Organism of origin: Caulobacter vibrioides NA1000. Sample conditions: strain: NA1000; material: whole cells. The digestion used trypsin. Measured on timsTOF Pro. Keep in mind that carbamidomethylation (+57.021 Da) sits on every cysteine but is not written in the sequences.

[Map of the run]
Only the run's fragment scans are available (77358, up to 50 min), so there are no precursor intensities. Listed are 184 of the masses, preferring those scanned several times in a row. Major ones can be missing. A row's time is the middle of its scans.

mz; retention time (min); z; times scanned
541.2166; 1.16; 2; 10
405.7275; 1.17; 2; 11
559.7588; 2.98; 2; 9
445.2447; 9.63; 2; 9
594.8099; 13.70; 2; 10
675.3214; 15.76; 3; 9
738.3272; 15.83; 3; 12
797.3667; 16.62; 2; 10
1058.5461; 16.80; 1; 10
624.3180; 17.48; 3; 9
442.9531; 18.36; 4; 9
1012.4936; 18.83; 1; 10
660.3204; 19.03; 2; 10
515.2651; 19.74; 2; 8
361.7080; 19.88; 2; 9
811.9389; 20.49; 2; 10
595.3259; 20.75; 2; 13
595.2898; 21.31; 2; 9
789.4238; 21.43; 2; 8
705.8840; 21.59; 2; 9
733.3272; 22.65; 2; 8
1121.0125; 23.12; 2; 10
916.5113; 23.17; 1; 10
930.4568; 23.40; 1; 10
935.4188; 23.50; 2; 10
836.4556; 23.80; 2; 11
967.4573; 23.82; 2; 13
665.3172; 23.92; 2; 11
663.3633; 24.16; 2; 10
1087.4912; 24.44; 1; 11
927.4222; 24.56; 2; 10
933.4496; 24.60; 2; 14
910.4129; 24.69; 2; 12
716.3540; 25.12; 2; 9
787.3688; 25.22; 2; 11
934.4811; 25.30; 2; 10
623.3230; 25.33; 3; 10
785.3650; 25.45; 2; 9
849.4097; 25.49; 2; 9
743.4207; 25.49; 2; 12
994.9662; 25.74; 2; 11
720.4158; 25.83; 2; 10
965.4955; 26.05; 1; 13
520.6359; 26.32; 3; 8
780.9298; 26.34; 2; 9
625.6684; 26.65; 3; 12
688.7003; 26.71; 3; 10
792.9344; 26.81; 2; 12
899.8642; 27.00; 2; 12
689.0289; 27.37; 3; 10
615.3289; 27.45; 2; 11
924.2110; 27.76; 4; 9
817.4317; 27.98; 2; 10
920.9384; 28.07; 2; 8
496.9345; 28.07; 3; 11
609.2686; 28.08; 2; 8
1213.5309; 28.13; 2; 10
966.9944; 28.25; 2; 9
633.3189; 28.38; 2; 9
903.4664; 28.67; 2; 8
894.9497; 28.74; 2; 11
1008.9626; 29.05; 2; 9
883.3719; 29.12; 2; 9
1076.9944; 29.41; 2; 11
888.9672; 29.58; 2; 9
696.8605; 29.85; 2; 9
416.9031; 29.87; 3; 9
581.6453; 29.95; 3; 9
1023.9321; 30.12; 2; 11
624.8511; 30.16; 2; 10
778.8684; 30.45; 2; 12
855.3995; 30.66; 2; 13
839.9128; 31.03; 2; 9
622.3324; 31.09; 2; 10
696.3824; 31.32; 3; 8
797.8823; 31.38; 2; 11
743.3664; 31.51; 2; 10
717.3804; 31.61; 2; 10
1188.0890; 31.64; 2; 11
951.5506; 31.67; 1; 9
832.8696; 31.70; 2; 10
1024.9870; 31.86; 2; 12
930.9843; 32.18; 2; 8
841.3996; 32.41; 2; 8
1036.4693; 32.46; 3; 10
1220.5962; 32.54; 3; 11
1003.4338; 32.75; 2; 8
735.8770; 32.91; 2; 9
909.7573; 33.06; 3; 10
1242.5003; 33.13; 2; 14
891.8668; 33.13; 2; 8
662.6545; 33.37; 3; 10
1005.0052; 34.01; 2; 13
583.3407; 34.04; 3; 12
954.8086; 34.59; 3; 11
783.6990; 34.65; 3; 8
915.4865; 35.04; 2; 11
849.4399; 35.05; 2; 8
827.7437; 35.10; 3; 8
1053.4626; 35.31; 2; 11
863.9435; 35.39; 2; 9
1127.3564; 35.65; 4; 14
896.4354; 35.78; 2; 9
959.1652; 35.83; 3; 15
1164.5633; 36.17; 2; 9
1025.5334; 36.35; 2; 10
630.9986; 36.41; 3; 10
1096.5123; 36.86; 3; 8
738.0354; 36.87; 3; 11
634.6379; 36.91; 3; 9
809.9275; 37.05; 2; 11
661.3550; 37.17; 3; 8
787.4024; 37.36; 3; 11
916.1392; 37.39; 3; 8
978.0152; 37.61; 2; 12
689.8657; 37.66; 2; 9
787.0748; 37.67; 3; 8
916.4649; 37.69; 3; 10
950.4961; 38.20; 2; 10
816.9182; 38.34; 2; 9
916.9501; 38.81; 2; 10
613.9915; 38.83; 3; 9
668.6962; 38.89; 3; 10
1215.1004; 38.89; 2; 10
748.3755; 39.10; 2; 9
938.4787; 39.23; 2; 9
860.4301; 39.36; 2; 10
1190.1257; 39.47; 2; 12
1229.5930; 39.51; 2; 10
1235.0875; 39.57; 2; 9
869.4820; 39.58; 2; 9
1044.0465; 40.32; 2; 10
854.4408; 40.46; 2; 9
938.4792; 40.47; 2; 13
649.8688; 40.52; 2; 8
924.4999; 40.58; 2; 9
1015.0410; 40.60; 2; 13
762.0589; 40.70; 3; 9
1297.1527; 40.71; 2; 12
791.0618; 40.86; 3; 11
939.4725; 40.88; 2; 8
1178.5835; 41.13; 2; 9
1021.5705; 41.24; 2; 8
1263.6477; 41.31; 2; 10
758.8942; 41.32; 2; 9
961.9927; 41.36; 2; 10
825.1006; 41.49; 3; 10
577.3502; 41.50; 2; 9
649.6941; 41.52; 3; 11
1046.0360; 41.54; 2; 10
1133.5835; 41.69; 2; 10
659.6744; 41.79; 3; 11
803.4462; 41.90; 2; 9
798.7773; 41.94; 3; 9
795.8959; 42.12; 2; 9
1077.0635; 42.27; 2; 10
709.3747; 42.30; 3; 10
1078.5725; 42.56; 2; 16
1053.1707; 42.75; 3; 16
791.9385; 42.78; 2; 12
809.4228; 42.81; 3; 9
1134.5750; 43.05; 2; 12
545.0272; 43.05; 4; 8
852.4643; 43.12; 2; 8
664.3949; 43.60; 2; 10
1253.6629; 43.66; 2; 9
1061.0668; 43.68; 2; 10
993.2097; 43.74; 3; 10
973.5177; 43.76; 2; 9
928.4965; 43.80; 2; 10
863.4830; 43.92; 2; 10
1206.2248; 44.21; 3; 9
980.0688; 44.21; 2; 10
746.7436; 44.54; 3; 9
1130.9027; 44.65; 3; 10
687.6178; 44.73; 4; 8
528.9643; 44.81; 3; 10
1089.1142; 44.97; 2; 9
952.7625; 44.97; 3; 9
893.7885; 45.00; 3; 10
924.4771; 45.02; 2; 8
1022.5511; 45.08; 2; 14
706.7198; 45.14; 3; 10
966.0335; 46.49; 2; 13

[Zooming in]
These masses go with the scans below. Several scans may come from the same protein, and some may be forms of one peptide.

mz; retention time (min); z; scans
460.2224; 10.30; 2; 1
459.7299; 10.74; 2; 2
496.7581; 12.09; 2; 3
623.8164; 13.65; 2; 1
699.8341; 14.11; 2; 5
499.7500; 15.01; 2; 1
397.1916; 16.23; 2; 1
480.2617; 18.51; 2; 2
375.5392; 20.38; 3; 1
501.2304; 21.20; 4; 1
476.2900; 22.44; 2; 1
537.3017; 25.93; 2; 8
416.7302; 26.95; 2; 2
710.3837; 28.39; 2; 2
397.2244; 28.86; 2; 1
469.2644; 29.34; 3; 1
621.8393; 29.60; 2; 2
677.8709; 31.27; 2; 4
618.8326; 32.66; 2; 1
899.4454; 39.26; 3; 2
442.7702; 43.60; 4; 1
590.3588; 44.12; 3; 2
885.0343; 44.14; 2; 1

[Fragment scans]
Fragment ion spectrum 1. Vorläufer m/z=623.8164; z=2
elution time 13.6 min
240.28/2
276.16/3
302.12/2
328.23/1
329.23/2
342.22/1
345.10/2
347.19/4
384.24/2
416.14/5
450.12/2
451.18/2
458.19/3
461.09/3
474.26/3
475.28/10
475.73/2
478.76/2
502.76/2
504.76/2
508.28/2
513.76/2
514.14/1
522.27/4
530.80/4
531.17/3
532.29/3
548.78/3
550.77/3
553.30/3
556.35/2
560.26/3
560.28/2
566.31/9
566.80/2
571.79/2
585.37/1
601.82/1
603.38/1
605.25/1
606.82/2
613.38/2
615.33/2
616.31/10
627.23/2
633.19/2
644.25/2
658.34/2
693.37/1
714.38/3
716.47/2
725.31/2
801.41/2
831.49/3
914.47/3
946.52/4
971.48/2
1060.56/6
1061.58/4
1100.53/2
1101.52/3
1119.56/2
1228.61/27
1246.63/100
Proposed sequence: DANDDLKKAEK
Confidence in the match: 99%
Other contenders: nothing close
From: Ribosome-recycling factor (frr, B8GWS0)
Peak labels: precursor at 1246.63 | y4 at 475.28 | y10^2 at 566.31 | y9 at 1060.56 | b4 at 416.14 | y9-NH3^2 at 522.27 | y3 at 347.19 | y8 at 946.52 | y7 at 831.49 | b5 at 531.17 | y2 at 276.16 | b10^2 at 550.77 | int(NDD) at 345.10 | b9 at 971.48 | b6-NH3 at 627.23 | y6 at 716.47 | b6 at 644.25 | b10 at 1100.53 | int(KKA) at 328.23 | b5-NH3 at 514.14 | y5 at 603.38 | y5-H2O at 585.37

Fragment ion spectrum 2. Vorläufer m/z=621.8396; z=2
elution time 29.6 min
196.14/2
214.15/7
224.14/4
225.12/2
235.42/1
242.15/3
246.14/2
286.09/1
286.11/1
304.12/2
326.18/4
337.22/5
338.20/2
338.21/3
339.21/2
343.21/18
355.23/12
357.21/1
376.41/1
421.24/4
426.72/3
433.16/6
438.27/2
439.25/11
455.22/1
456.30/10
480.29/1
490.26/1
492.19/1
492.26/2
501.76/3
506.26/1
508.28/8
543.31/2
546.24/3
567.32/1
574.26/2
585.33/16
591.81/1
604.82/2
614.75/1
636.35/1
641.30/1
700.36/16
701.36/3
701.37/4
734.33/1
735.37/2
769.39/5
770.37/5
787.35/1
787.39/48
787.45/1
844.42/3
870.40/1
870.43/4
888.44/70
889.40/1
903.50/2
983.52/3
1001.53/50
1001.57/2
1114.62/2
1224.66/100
Proposed sequence: QIITSDELPAR
Confidence in the match: 99%
Other contenders: nothing close
From: DNA 3'-5' helicase (uvrD, A0A0H3C7U0)
Peak labels: y8 at 888.44 | y9 at 1001.53 | b7 at 787.39 | y3 at 343.21 | y6 at 700.36 | y5 at 585.33 | b3 at 355.23 | b4-NH3 at 439.25 | y4 at 456.30 | a2 at 214.15 | b7-NH3 at 770.37 | b3-H2O at 337.22 | b7-H2O at 769.39 | b2-H2O at 224.14 | y3-NH3 at 326.18 | y8-H2O at 870.43 | b2 at 242.15 | y9-H2O at 983.52 | b3-NH3 at 338.21 | b4-H2O at 438.27 | y9-H2O^2 at 492.26 | int(TSD) at 304.12 | y10 at 1114.62 | b2-NH3 at 225.12 | b5 at 543.31 | y5-H2O at 567.32 | b6-NH3 at 641.30

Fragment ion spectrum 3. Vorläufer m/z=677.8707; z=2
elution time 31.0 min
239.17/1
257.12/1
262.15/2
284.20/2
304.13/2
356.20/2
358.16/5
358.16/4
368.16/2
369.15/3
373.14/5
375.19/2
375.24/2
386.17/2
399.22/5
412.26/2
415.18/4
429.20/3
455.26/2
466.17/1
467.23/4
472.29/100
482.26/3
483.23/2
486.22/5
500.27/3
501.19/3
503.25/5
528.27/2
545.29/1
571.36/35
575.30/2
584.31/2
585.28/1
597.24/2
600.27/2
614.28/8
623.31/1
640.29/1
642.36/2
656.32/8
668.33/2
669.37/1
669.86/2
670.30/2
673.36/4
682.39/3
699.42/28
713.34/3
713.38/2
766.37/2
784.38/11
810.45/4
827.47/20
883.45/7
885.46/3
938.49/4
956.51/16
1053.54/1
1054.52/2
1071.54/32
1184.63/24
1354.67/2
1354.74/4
Proposed sequence: AVLDEQQVPLSR
Confidence in the match: 99%
Other contenders: nothing close
From: Flagellar motor switch protein FliM (fliM, B8GXB5)
Peak labels: y4 at 472.29 | y5 at 571.36 | y9 at 1071.54 | y6 at 699.42 | y10 at 1184.63 | y7 at 827.47 | y8 at 956.51 | b7 at 784.38 | b6 at 656.32 | b8 at 883.45 | b4 at 399.22 | int(LDEQ) at 486.22 | int(DEQ) at 373.14 | precursor at 1354.74 | y7-NH3 at 810.45 | y8-H2O at 938.49 | y6-NH3 at 682.39 | a5 at 500.27 | int(DEQQ) at 501.19 | b3 at 284.20 | b7-H2O at 766.37 | b5 at 528.27 | y9-NH3 at 1054.52 | y10-NH3^2 at 584.31 | y3 at 375.24 | y4-NH3 at 455.26 | int(EQQ) at 386.17 | y2 at 262.15 | y9-H2O at 1053.54 | int(QQ) at 257.12

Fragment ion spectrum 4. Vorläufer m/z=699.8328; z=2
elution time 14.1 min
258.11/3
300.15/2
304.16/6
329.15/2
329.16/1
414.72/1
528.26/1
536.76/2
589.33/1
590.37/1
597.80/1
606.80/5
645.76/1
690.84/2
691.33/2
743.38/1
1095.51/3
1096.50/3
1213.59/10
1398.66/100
Proposed sequence: ADAAPETPARDER
Confidence in the match: 90%
Other contenders: nothing close
From: DegP/HtrA-family serine protease (CCNA_01341, A0A0H3C696)
Peak labels: precursor at 1398.66 | y2 at 304.16 | y11^2 at 606.80 | b11 at 1095.51 | b3 at 258.11 | b4 at 329.15 | precursor-NH3^2 at 691.33 | y11-H2O^2 at 597.80 | y6 at 743.38

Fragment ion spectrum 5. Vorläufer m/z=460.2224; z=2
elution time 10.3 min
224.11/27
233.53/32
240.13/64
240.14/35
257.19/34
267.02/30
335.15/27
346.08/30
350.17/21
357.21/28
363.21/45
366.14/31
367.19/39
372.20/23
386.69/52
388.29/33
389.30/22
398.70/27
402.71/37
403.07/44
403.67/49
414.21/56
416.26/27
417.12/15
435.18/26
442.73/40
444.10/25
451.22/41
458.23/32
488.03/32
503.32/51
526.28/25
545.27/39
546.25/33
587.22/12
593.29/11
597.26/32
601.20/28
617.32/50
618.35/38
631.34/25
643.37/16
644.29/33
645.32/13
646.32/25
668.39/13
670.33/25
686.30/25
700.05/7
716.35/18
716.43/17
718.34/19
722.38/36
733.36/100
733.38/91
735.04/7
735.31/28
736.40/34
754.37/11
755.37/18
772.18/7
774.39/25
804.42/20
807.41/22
Proposed sequence: DAN(deam)DDLKK
Confidence in the match: 99%
Other contenders: nothing close
From: Ribosome-recycling factor (frr, B8GWS0)
Peak labels: y6 at 733.36 | y4 at 503.32 | precursor-H2O^2 at 451.22 | y6^2 at 367.19 | y5 at 618.35 | y7^2 at 402.71 | y2-H2O at 257.19 | y3 at 388.29 | y7 at 804.42 | y6-NH3 at 716.35 | b4 at 417.12

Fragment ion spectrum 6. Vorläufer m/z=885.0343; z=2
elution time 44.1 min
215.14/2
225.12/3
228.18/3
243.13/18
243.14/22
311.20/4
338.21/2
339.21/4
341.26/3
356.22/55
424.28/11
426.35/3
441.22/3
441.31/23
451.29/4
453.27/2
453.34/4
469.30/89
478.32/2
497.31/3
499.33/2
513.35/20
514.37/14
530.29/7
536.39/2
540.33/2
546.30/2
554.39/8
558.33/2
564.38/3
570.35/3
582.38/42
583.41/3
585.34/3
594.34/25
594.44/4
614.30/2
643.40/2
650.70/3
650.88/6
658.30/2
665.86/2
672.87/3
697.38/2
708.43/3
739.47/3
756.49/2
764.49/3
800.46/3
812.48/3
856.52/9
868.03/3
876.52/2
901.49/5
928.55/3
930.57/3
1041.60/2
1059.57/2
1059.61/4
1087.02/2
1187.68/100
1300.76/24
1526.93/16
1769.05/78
Proposed sequence: IELLLPYATLEPIRK
Confidence in the match: 90%
Other contenders: nothing close
From: Flagellar motor switch protein FliM (fliM, B8GXB5)
Peak labels: y10 at 1187.68 | b4 at 469.30 | precursor at 1769.05 | b3 at 356.22 | b5 at 582.38 | y10^2 at 594.34 | y11 at 1300.76 | a4 at 441.31 | y4 at 513.35 | b2 at 243.13 | y13 at 1526.93 | y7 at 856.52 | a5 at 554.39 | y11^2 at 650.88 | b4-H2O at 451.29 | y10-H2O^2 at 585.34 | b5-H2O at 564.38 | precursor-NH3^2 at 876.52 | a2 at 215.14 | b3-H2O at 338.21 | int(LEPI) at 453.27

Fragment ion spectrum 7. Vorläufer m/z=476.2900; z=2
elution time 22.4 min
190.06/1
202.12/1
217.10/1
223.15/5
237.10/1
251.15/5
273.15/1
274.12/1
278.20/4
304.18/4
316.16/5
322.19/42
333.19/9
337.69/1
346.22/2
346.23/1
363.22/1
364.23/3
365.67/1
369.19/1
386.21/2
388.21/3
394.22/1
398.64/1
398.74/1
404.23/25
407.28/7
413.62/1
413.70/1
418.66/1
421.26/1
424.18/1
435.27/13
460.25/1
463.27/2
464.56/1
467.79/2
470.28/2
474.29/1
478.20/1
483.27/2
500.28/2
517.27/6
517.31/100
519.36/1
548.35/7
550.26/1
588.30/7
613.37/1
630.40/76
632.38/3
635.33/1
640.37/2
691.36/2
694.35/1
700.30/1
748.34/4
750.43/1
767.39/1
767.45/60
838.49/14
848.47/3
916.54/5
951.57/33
Proposed sequence: LAHILATGR
Confidence in the match: 99%
Other contenders: nothing close
From: DNA 3'-5' helicase (uvrD, A0A0H3C7U0)
Peak labels: y5 at 517.31 | y6 at 630.40 | y7 at 767.45 | b3 at 322.19 | precursor at 951.57 | y4 at 404.23 | y8 at 838.49 | b4 at 435.27 | y3 at 333.19 | a4 at 407.28 | b5 at 548.35 | y3-NH3 at 316.16 | b3-H2O at 304.18 | int(HIL) at 364.23 | y5-NH3 at 500.28 | y4-H2O at 386.21 | y6-NH3 at 613.37 | y7-NH3 at 750.43

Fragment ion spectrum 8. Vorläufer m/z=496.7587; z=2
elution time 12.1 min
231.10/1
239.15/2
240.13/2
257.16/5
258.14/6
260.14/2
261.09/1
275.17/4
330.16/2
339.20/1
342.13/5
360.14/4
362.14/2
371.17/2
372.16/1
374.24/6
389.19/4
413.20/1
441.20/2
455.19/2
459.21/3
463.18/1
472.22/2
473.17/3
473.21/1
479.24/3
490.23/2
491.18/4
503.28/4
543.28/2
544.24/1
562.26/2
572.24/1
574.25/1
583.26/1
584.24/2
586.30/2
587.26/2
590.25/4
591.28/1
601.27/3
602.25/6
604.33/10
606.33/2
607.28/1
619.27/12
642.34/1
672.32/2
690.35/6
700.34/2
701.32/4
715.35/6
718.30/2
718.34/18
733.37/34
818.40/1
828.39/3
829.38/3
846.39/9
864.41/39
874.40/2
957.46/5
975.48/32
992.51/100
Proposed sequence: KMETEVQK
Confidence in the match: 99%
Other contenders: nothing close
From: Ribosome-recycling factor (frr, B8GWS0)
Peak labels: precursor at 992.51 | y7 at 864.41 | y6 at 733.37 | b6 at 718.34 | b5 at 619.27 | y5 at 604.33 | y3 at 374.24 | b5-NH3 at 602.25 | y2-NH3 at 258.14 | a6 at 690.35 | y2-H2O at 257.16 | y2 at 275.17 | int(ETE) at 360.14 | int(METE) at 491.18 | b6-NH3 at 701.32 | y4 at 503.28 | b3 at 389.19 | b7-NH3 at 829.38 | int(ETEV) at 459.21 | b5-H2O at 601.27 | b7-H2O at 828.39 | b3-H2O at 371.17 | int(MET) at 362.14 | int(TEV) at 330.16 | b4 at 490.23 | b2 at 260.14 | b6-H2O at 700.34 | b4-H2O at 472.22 | int(ME) at 261.09 | a5 at 591.28 | b3-NH3 at 372.16 | int(ET) at 231.10 | b4-NH3 at 473.21

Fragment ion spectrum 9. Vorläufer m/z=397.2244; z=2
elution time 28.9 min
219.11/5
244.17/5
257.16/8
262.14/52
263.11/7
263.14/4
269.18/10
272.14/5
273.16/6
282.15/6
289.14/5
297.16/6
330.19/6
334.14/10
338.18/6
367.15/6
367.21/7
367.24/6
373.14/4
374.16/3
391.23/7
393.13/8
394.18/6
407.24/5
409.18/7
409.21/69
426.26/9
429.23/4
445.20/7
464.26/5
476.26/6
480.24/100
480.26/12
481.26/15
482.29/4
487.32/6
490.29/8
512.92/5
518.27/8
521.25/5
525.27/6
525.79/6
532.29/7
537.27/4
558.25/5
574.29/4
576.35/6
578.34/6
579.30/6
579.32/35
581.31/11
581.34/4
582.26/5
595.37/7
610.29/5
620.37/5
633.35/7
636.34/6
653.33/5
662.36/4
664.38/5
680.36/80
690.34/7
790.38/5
Proposed sequence: LTVAFDK
Confidence in the match: 99%
Other contenders: nothing close
From: DNA 3'-5' helicase (uvrD, A0A0H3C7U0)
Peak labels: y4 at 480.24 | y6 at 680.36 | y3 at 409.21 | y2 at 262.14 | y5 at 579.32 | int(FD) at 263.11 | b4-H2O at 367.24 | int(AF) at 219.11 | y6-H2O at 662.36

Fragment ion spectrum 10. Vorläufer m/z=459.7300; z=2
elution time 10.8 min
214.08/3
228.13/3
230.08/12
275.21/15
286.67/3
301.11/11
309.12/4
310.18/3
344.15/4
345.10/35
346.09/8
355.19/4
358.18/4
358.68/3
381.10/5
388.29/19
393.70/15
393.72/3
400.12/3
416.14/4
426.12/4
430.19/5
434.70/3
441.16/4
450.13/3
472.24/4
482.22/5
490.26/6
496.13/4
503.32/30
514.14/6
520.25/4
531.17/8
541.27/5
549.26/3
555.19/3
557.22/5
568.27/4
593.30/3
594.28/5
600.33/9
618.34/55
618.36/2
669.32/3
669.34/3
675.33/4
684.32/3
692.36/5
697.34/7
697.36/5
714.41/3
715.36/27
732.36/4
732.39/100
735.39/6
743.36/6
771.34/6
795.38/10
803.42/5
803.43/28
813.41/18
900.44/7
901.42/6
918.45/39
Against scan 5, the neutral mass is about 0.98 Da lighter. The peaks in common include scan 5's y3, y4 and y5. Shifted by that mass: that scan's b4 to 416.14, y6 to 732.39, y7 to 803.43.
Proposed sequence: DANDDLKK
Confidence in the match: 99%
Other contenders: nothing close
From: Ribosome-recycling factor (frr, B8GWS0)
Peak labels: y6 at 732.39 | y5 at 618.34 | precursor at 918.45 | int(NDD) at 345.10 | y4 at 503.32 | y7 at 803.43 | y6-NH3 at 715.36 | y3 at 388.29 | y7-NH3^2 at 393.70 | y2 at 275.21 | int(ND) at 230.08 | b3 at 301.11 | y5-H2O at 600.33 | b5 at 531.17 | b5-NH3 at 514.14 | b4 at 416.14 | int(DDL) at 344.15 | y6-NH3^2 at 358.18

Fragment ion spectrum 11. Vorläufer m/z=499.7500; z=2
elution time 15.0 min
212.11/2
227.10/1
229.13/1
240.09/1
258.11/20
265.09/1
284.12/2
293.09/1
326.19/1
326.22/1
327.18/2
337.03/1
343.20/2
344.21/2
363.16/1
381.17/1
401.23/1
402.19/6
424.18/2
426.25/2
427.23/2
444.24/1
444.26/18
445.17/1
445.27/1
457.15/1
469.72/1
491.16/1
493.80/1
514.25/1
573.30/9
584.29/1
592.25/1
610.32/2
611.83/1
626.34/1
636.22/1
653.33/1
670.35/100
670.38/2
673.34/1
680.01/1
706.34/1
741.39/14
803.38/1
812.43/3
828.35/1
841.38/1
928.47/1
Proposed sequence: ADAAPETPAR
Confidence in the match: 99%
Other contenders: nothing close
From: DegP/HtrA-family serine protease (CCNA_01341, A0A0H3C696)
Peak labels: y6 at 670.35 | b3 at 258.11 | y4 at 444.26 | y7 at 741.39 | y5 at 573.30 | y8 at 812.43 | y4-NH3 at 427.23 | y3 at 343.20 | y4-H2O at 426.25 | int(PE) at 227.10 | y2-NH3 at 229.13 | b3-H2O at 240.09 | y6-NH3 at 653.33 | y3-NH3 at 326.19

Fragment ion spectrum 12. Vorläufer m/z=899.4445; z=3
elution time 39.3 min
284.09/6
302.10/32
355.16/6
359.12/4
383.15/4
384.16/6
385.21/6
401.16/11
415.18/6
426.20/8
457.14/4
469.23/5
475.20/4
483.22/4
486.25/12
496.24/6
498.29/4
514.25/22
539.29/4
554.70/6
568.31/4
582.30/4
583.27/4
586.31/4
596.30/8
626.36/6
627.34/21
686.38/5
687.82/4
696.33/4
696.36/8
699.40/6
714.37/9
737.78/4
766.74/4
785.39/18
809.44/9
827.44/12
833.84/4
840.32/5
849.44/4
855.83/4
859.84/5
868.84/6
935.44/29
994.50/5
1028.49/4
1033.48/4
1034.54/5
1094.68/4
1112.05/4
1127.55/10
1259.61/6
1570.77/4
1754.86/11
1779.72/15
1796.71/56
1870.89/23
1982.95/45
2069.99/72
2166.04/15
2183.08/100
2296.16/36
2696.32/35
Proposed sequence: EGDVILSIDGQPVNDEGGGAFAIGTHK
Confidence in the match: 90%
Other contenders: nothing close
From: DegP/HtrA-family serine protease (CCNA_01341, A0A0H3C696)
Peak labels: y22 at 2183.08 | y21 at 2069.99 | y20 at 1982.95 | y23 at 2296.16 | precursor at 2696.32 | b3 at 302.10 | y19^2 at 935.44 | b5 at 514.25 | b6 at 627.34 | y16^2 at 785.39 | y22-NH3 at 2166.04 | a5 at 486.25 | b4 at 401.16 | y18 at 1754.86 | b11 at 1127.55 | b7 at 714.37 | b8-H2O at 809.44 | int(PVND) at 426.20 | b7-H2O at 696.36 | b3-H2O at 284.09 | y13 at 1259.61 | b5-H2O at 496.24 | y6 at 626.36 | int(GDVI) at 385.21 | a7 at 686.38 | int(NDE) at 359.12 | b4-H2O at 383.15

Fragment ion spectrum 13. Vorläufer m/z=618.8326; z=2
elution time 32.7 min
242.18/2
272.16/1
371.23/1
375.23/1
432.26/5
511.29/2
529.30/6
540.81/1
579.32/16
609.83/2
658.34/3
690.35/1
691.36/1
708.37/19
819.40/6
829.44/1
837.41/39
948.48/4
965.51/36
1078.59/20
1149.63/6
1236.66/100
Proposed sequence: SALKEEFGSLR
Confidence in the match: 99%
Other contenders: nothing close
From: Ribosome-recycling factor (frr, B8GWS0)
Peak labels: precursor at 1236.66 | y7 at 837.41 | y8 at 965.51 | y9 at 1078.59 | y6 at 708.37 | y5 at 579.32 | y10 at 1149.63 | y7-H2O at 819.40 | b5 at 529.30 | y4 at 432.26 | y8-NH3 at 948.48 | b6 at 658.34 | b5-H2O at 511.29 | precursor-H2O^2 at 609.83 | int(LK) at 242.18 | int(LKE) at 371.23 | y3 at 375.23 | y6-H2O at 690.35 | b3 at 272.16

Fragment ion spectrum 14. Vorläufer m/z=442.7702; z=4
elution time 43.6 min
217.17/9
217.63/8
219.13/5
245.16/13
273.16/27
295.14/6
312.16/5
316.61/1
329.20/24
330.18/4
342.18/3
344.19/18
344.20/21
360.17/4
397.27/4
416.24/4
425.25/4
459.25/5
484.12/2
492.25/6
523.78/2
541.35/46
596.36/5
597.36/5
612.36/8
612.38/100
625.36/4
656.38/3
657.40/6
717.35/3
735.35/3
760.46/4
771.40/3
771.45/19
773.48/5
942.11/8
Proposed sequence: no confident match

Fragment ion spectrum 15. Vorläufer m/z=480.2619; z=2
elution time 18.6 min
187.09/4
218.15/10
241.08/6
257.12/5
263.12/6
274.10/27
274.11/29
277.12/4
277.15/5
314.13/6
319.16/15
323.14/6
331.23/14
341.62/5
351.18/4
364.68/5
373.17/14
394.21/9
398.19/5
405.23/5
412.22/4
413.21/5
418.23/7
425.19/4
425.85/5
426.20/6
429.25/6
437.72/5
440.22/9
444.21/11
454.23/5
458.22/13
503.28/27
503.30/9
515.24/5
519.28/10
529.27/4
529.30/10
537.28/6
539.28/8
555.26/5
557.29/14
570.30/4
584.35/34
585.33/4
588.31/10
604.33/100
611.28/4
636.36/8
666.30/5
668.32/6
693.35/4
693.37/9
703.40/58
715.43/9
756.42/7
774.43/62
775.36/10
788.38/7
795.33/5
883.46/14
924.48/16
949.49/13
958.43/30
Proposed sequence: GQAVTGDIAK
Confidence in the match: 99%
Other contenders: nothing close
From: DegP/HtrA-family serine protease (CCNA_01341, A0A0H3C696)
Peak labels: y6 at 604.33 | y8 at 774.43 | y7 at 703.40 | y5 at 503.28 | int(TGD) at 274.10 | int(VTGD) at 373.17 | y3 at 331.23 | y2 at 218.15 | b5-NH3 at 440.22 | y8-H2O at 756.42 | b3 at 257.12 | b7-H2O at 611.28

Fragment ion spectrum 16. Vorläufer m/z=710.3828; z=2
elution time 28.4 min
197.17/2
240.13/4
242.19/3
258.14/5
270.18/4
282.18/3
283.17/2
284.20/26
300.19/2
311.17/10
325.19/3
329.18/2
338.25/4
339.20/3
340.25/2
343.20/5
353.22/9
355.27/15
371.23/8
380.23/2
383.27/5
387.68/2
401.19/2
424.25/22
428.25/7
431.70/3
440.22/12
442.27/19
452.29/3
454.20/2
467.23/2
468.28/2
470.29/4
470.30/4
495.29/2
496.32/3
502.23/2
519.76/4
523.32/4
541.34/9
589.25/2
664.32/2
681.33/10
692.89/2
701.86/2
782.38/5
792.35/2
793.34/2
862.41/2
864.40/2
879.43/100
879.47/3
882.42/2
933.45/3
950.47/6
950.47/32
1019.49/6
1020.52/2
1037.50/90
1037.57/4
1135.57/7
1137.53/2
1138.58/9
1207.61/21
Proposed sequence: LVAVSAPTNSAYAR
Confidence in the match: 99%
Other contenders: nothing close
From: DNA 3'-5' helicase (uvrD, A0A0H3C7U0)
Peak labels: y8 at 879.43 | y10 at 1037.50 | y9 at 950.47 | b3 at 284.20 | y12 at 1207.61 | a4 at 355.27 | y8^2 at 440.22 | y6 at 681.33 | b6 at 541.34 | y10-H2O at 1019.49 | b4 at 383.27 | y7 at 782.38 | int(AVS) at 258.14 | int(VAV) at 270.18 | b6-H2O at 523.32 | b5 at 470.30 | y8-NH3^2 at 431.70 | b5-H2O at 452.29 | y9-NH3 at 933.45 | y8-NH3 at 862.41 | int(AVSA) at 329.18 | precursor-NH3^2 at 701.86

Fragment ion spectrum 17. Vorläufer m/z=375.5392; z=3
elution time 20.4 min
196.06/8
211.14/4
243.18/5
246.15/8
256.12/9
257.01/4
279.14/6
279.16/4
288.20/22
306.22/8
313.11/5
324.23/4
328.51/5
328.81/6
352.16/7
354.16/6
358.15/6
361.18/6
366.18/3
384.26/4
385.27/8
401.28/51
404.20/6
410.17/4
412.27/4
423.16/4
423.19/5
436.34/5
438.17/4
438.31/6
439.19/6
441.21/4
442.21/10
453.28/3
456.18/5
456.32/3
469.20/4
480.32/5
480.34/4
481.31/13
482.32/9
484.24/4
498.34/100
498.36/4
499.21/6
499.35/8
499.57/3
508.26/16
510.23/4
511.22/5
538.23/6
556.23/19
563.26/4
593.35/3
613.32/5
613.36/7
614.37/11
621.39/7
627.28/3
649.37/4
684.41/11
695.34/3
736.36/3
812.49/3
Proposed sequence: no reliable match

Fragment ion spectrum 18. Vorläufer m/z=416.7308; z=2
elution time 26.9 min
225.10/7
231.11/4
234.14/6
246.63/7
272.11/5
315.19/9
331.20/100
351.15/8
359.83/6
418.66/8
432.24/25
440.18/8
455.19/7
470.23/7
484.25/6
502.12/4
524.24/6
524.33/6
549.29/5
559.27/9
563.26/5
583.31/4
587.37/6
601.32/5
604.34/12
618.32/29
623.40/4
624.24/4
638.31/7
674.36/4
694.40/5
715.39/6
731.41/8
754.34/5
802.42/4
Proposed sequence: TLWTPSK
Confidence in the match: 99%
Other contenders: nothing close
From: DNA 3'-5' helicase (uvrD, A0A0H3C7U0)
Peak labels: y3 at 331.20 | y5 at 618.32 | y4 at 432.24 | y6 at 731.41 | b4-H2O at 484.25 | y2 at 234.14

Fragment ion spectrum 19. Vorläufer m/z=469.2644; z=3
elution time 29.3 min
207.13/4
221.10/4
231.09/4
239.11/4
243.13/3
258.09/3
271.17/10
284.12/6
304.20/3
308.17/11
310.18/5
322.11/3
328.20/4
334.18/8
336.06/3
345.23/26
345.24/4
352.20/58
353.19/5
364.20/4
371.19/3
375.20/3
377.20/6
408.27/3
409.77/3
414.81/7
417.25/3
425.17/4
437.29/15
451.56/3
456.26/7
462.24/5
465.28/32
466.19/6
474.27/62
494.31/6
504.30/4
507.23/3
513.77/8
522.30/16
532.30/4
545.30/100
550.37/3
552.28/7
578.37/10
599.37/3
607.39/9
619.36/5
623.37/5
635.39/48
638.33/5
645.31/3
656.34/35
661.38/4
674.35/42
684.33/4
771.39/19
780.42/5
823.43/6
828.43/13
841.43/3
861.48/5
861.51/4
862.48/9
Proposed sequence: ITHIIGPEAEGLR
Confidence in the match: 99%
Other contenders: nothing close
From: DNA 3'-5' helicase (uvrD, A0A0H3C7U0)
Peak labels: y5 at 545.30 | y4 at 474.27 | b3 at 352.20 | b6 at 635.39 | y6 at 674.35 | y6-H2O at 656.34 | b4 at 465.28 | y3 at 345.23 | y7 at 771.39 | a4 at 437.29 | y8 at 828.43 | y2-NH3 at 271.17 | b5 at 578.37 | a6 at 607.39 | b3-H2O at 334.18 | y4-H2O at 456.26 | y7-H2O^2 at 377.20 | int(GPE) at 284.12 | y12-NH3^2 at 638.33 | b8 at 861.48 | y3-NH3 at 328.20 | int(TH) at 239.11 | int(TH-H2O) at 221.10 | a5 at 550.37 | int(AEGL) at 371.19

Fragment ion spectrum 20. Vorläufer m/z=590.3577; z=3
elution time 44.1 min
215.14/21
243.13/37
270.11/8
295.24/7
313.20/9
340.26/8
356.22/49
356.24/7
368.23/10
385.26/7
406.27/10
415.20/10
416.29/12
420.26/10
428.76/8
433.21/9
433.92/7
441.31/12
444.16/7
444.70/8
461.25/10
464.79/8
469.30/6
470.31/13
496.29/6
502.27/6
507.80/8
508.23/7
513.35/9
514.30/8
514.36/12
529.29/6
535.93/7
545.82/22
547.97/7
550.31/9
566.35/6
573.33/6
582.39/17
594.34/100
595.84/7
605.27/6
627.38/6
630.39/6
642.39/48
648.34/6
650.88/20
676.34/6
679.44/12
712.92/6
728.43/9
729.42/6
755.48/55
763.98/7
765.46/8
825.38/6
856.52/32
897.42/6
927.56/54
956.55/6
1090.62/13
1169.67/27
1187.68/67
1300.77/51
The same neutral mass as scan 6, at another charge and at about the same time. Recurring here: that scan's b4, b5, y4, y7, y10, y10^2, y11 and y11^2.
Proposed sequence: IELLLPYATLEPIRK
Confidence in the match: 99%
Other contenders: nothing close
From: Flagellar motor switch protein FliM (fliM, B8GXB5)
Peak labels: y10^2 at 594.34 | y10 at 1187.68 | y6 at 755.48 | y8 at 927.56 | y11 at 1300.77 | b3 at 356.22 | y5 at 642.39 | b2 at 243.13 | y7 at 856.52 | y10-H2O at 1169.67 | y9^2 at 545.82 | a2 at 215.14 | y11^2 at 650.88 | b5 at 582.39 | y9 at 1090.62 | b6 at 679.44 | y3 at 416.29 | int(PYAT) at 433.21 | y4 at 513.35 | int(LLL) at 340.26 | y7^2 at 428.76 | b4 at 469.30

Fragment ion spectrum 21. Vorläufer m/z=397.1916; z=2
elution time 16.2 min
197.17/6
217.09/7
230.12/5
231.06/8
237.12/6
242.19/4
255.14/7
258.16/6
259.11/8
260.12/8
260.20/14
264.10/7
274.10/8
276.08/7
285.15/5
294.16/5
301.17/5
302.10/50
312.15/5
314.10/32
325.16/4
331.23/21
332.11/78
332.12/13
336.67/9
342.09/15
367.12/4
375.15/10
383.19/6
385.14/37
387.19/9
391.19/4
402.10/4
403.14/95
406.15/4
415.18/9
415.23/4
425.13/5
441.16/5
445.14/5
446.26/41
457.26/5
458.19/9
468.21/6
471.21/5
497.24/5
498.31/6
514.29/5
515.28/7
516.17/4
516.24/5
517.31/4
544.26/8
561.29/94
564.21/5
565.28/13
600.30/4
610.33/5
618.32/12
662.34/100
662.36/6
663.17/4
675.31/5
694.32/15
Proposed sequence: MTDDAIK
Confidence in the match: 99%
Other contenders: nothing close
From: Ribosome-recycling factor (frr, B8GWS0)
Peak labels: y6 at 662.34 | int(TDDA) at 403.14 | y5 at 561.29 | int(TDD) at 332.11 | int(DDA) at 302.10 | y4 at 446.26 | int(TDD-H2O) at 314.10 | y3 at 331.23 | y2 at 260.20 | int(DDAI) at 415.18 | y5-NH3 at 544.26 | b4-H2O at 445.14 | y2-H2O at 242.19 | b5-H2O at 516.17

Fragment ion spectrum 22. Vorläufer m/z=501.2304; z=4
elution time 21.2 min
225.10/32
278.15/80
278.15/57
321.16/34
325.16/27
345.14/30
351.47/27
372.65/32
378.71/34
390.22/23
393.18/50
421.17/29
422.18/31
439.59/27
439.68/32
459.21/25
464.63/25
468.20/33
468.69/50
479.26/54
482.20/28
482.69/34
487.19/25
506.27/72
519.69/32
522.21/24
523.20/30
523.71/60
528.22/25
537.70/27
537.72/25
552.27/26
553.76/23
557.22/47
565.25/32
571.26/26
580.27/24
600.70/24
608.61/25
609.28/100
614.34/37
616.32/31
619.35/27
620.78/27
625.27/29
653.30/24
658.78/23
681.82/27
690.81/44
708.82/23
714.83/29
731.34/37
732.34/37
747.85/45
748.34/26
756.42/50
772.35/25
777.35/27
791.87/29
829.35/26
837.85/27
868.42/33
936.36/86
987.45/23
Proposed sequence: YEQSPDHHHDHLIDMK
Confidence in the match: 90%
Other contenders: nothing close
From: Ferric uptake regulation protein (fur, A0A0H3C2M1)
Peak labels: y4 at 506.27 | y2 at 278.15 | y3 at 393.18 | y6 at 756.42 | y12^2 at 747.85 | y11-NH3^2 at 690.81 | y6^2 at 378.71 | b3 at 421.17 | y5 at 619.35

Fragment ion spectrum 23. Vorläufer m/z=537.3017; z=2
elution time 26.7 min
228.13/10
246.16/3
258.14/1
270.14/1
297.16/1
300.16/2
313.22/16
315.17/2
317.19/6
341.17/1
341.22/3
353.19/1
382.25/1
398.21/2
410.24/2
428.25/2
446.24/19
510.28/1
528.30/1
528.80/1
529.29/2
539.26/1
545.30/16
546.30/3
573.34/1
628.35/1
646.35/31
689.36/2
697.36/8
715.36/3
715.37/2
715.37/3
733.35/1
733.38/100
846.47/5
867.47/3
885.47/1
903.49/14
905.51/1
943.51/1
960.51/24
Proposed sequence: LGGISTVEAAR
Confidence in the match: 99%
Other contenders: nothing close
From: DNA 3'-5' helicase (uvrD, A0A0H3C7U0)
Peak labels: y7 at 733.38 | y6 at 646.35 | y10 at 960.51 | y4 at 446.24 | a4 at 313.22 | y5 at 545.30 | y9 at 903.49 | b3 at 228.13 | y3 at 317.19 | y8 at 846.47 | b4 at 341.22 | y2 at 246.16 | y7-H2O at 715.37 | b5-H2O at 410.24 | b6 at 529.29 | b5 at 428.25 | y6-NH3^2 at 315.17 | y3-NH3 at 300.16 | int(GIS) at 258.14 | y6-H2O at 628.35 | precursor-H2O^2 at 528.30 | y9-H2O at 885.47

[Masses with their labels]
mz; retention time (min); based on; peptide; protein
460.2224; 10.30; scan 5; DAN(deam)DDLKK; frr
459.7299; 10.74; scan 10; DANDDLKK; frr
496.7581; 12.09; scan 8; KMETEVQK; frr
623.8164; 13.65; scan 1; DANDDLKKAEK; frr
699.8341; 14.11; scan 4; ADAAPETPARDER; DegP/HtrA-family serine protease (A0A0H3C696)
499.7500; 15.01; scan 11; ADAAPETPAR; DegP/HtrA-family serine protease (A0A0H3C696)
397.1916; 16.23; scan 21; MTDDAIK; frr
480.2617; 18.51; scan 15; GQAVTGDIAK; DegP/HtrA-family serine protease (A0A0H3C696)
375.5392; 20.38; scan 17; unknown; -
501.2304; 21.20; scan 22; YEQSPDHHHDHLIDMK; fur
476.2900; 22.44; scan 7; LAHILATGR; uvrD
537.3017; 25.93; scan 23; LGGISTVEAAR; uvrD
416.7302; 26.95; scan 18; TLWTPSK; uvrD
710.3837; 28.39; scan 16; LVAVSAPTNSAYAR; uvrD
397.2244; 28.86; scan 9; LTVAFDK; uvrD
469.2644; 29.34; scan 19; ITHIIGPEAEGLR; uvrD
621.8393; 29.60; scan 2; QIITSDELPAR; uvrD
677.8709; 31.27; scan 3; AVLDEQQVPLSR; fliM
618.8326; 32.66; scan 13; SALKEEFGSLR; frr
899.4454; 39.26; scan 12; EGDVILSIDGQPVNDEGGGAFAIGTHK; DegP/HtrA-family serine protease (A0A0H3C696)
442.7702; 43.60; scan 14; unknown; -
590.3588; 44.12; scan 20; IELLLPYATLEPIRK; fliM
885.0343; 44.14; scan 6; IELLLPYATLEPIRK; fliM

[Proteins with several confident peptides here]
- Scans 1, 5, 8, 10, 13 and 21: 5 peptides of Ribosome-recycling factor (frr, B8GWS0). These scans cover residues 21-31, 137-147 and 158-172 of its 188 residues.
- Scans 2, 7, 9, 16, 18, 19 and 23: 7 peptides of DNA 3'-5' helicase (uvrD, A0A0H3C7U0). These scans cover residues 76-84, 107-119, 343-349, 468-489, 750-763 and 785-791 of its 805 residues.
- Scans 3, 6 and 20: 2 peptides of Flagellar motor switch protein FliM (fliM, B8GXB5). These scans cover residues 254-268 and 302-313 of its 374 residues.
- Scans 4, 11, 12 and 15: 4 peptides of DegP/HtrA-family serine protease (CCNA_01341, A0A0H3C696). These scans cover residues 281-290, 318-344 and 366-378 of its 472 residues.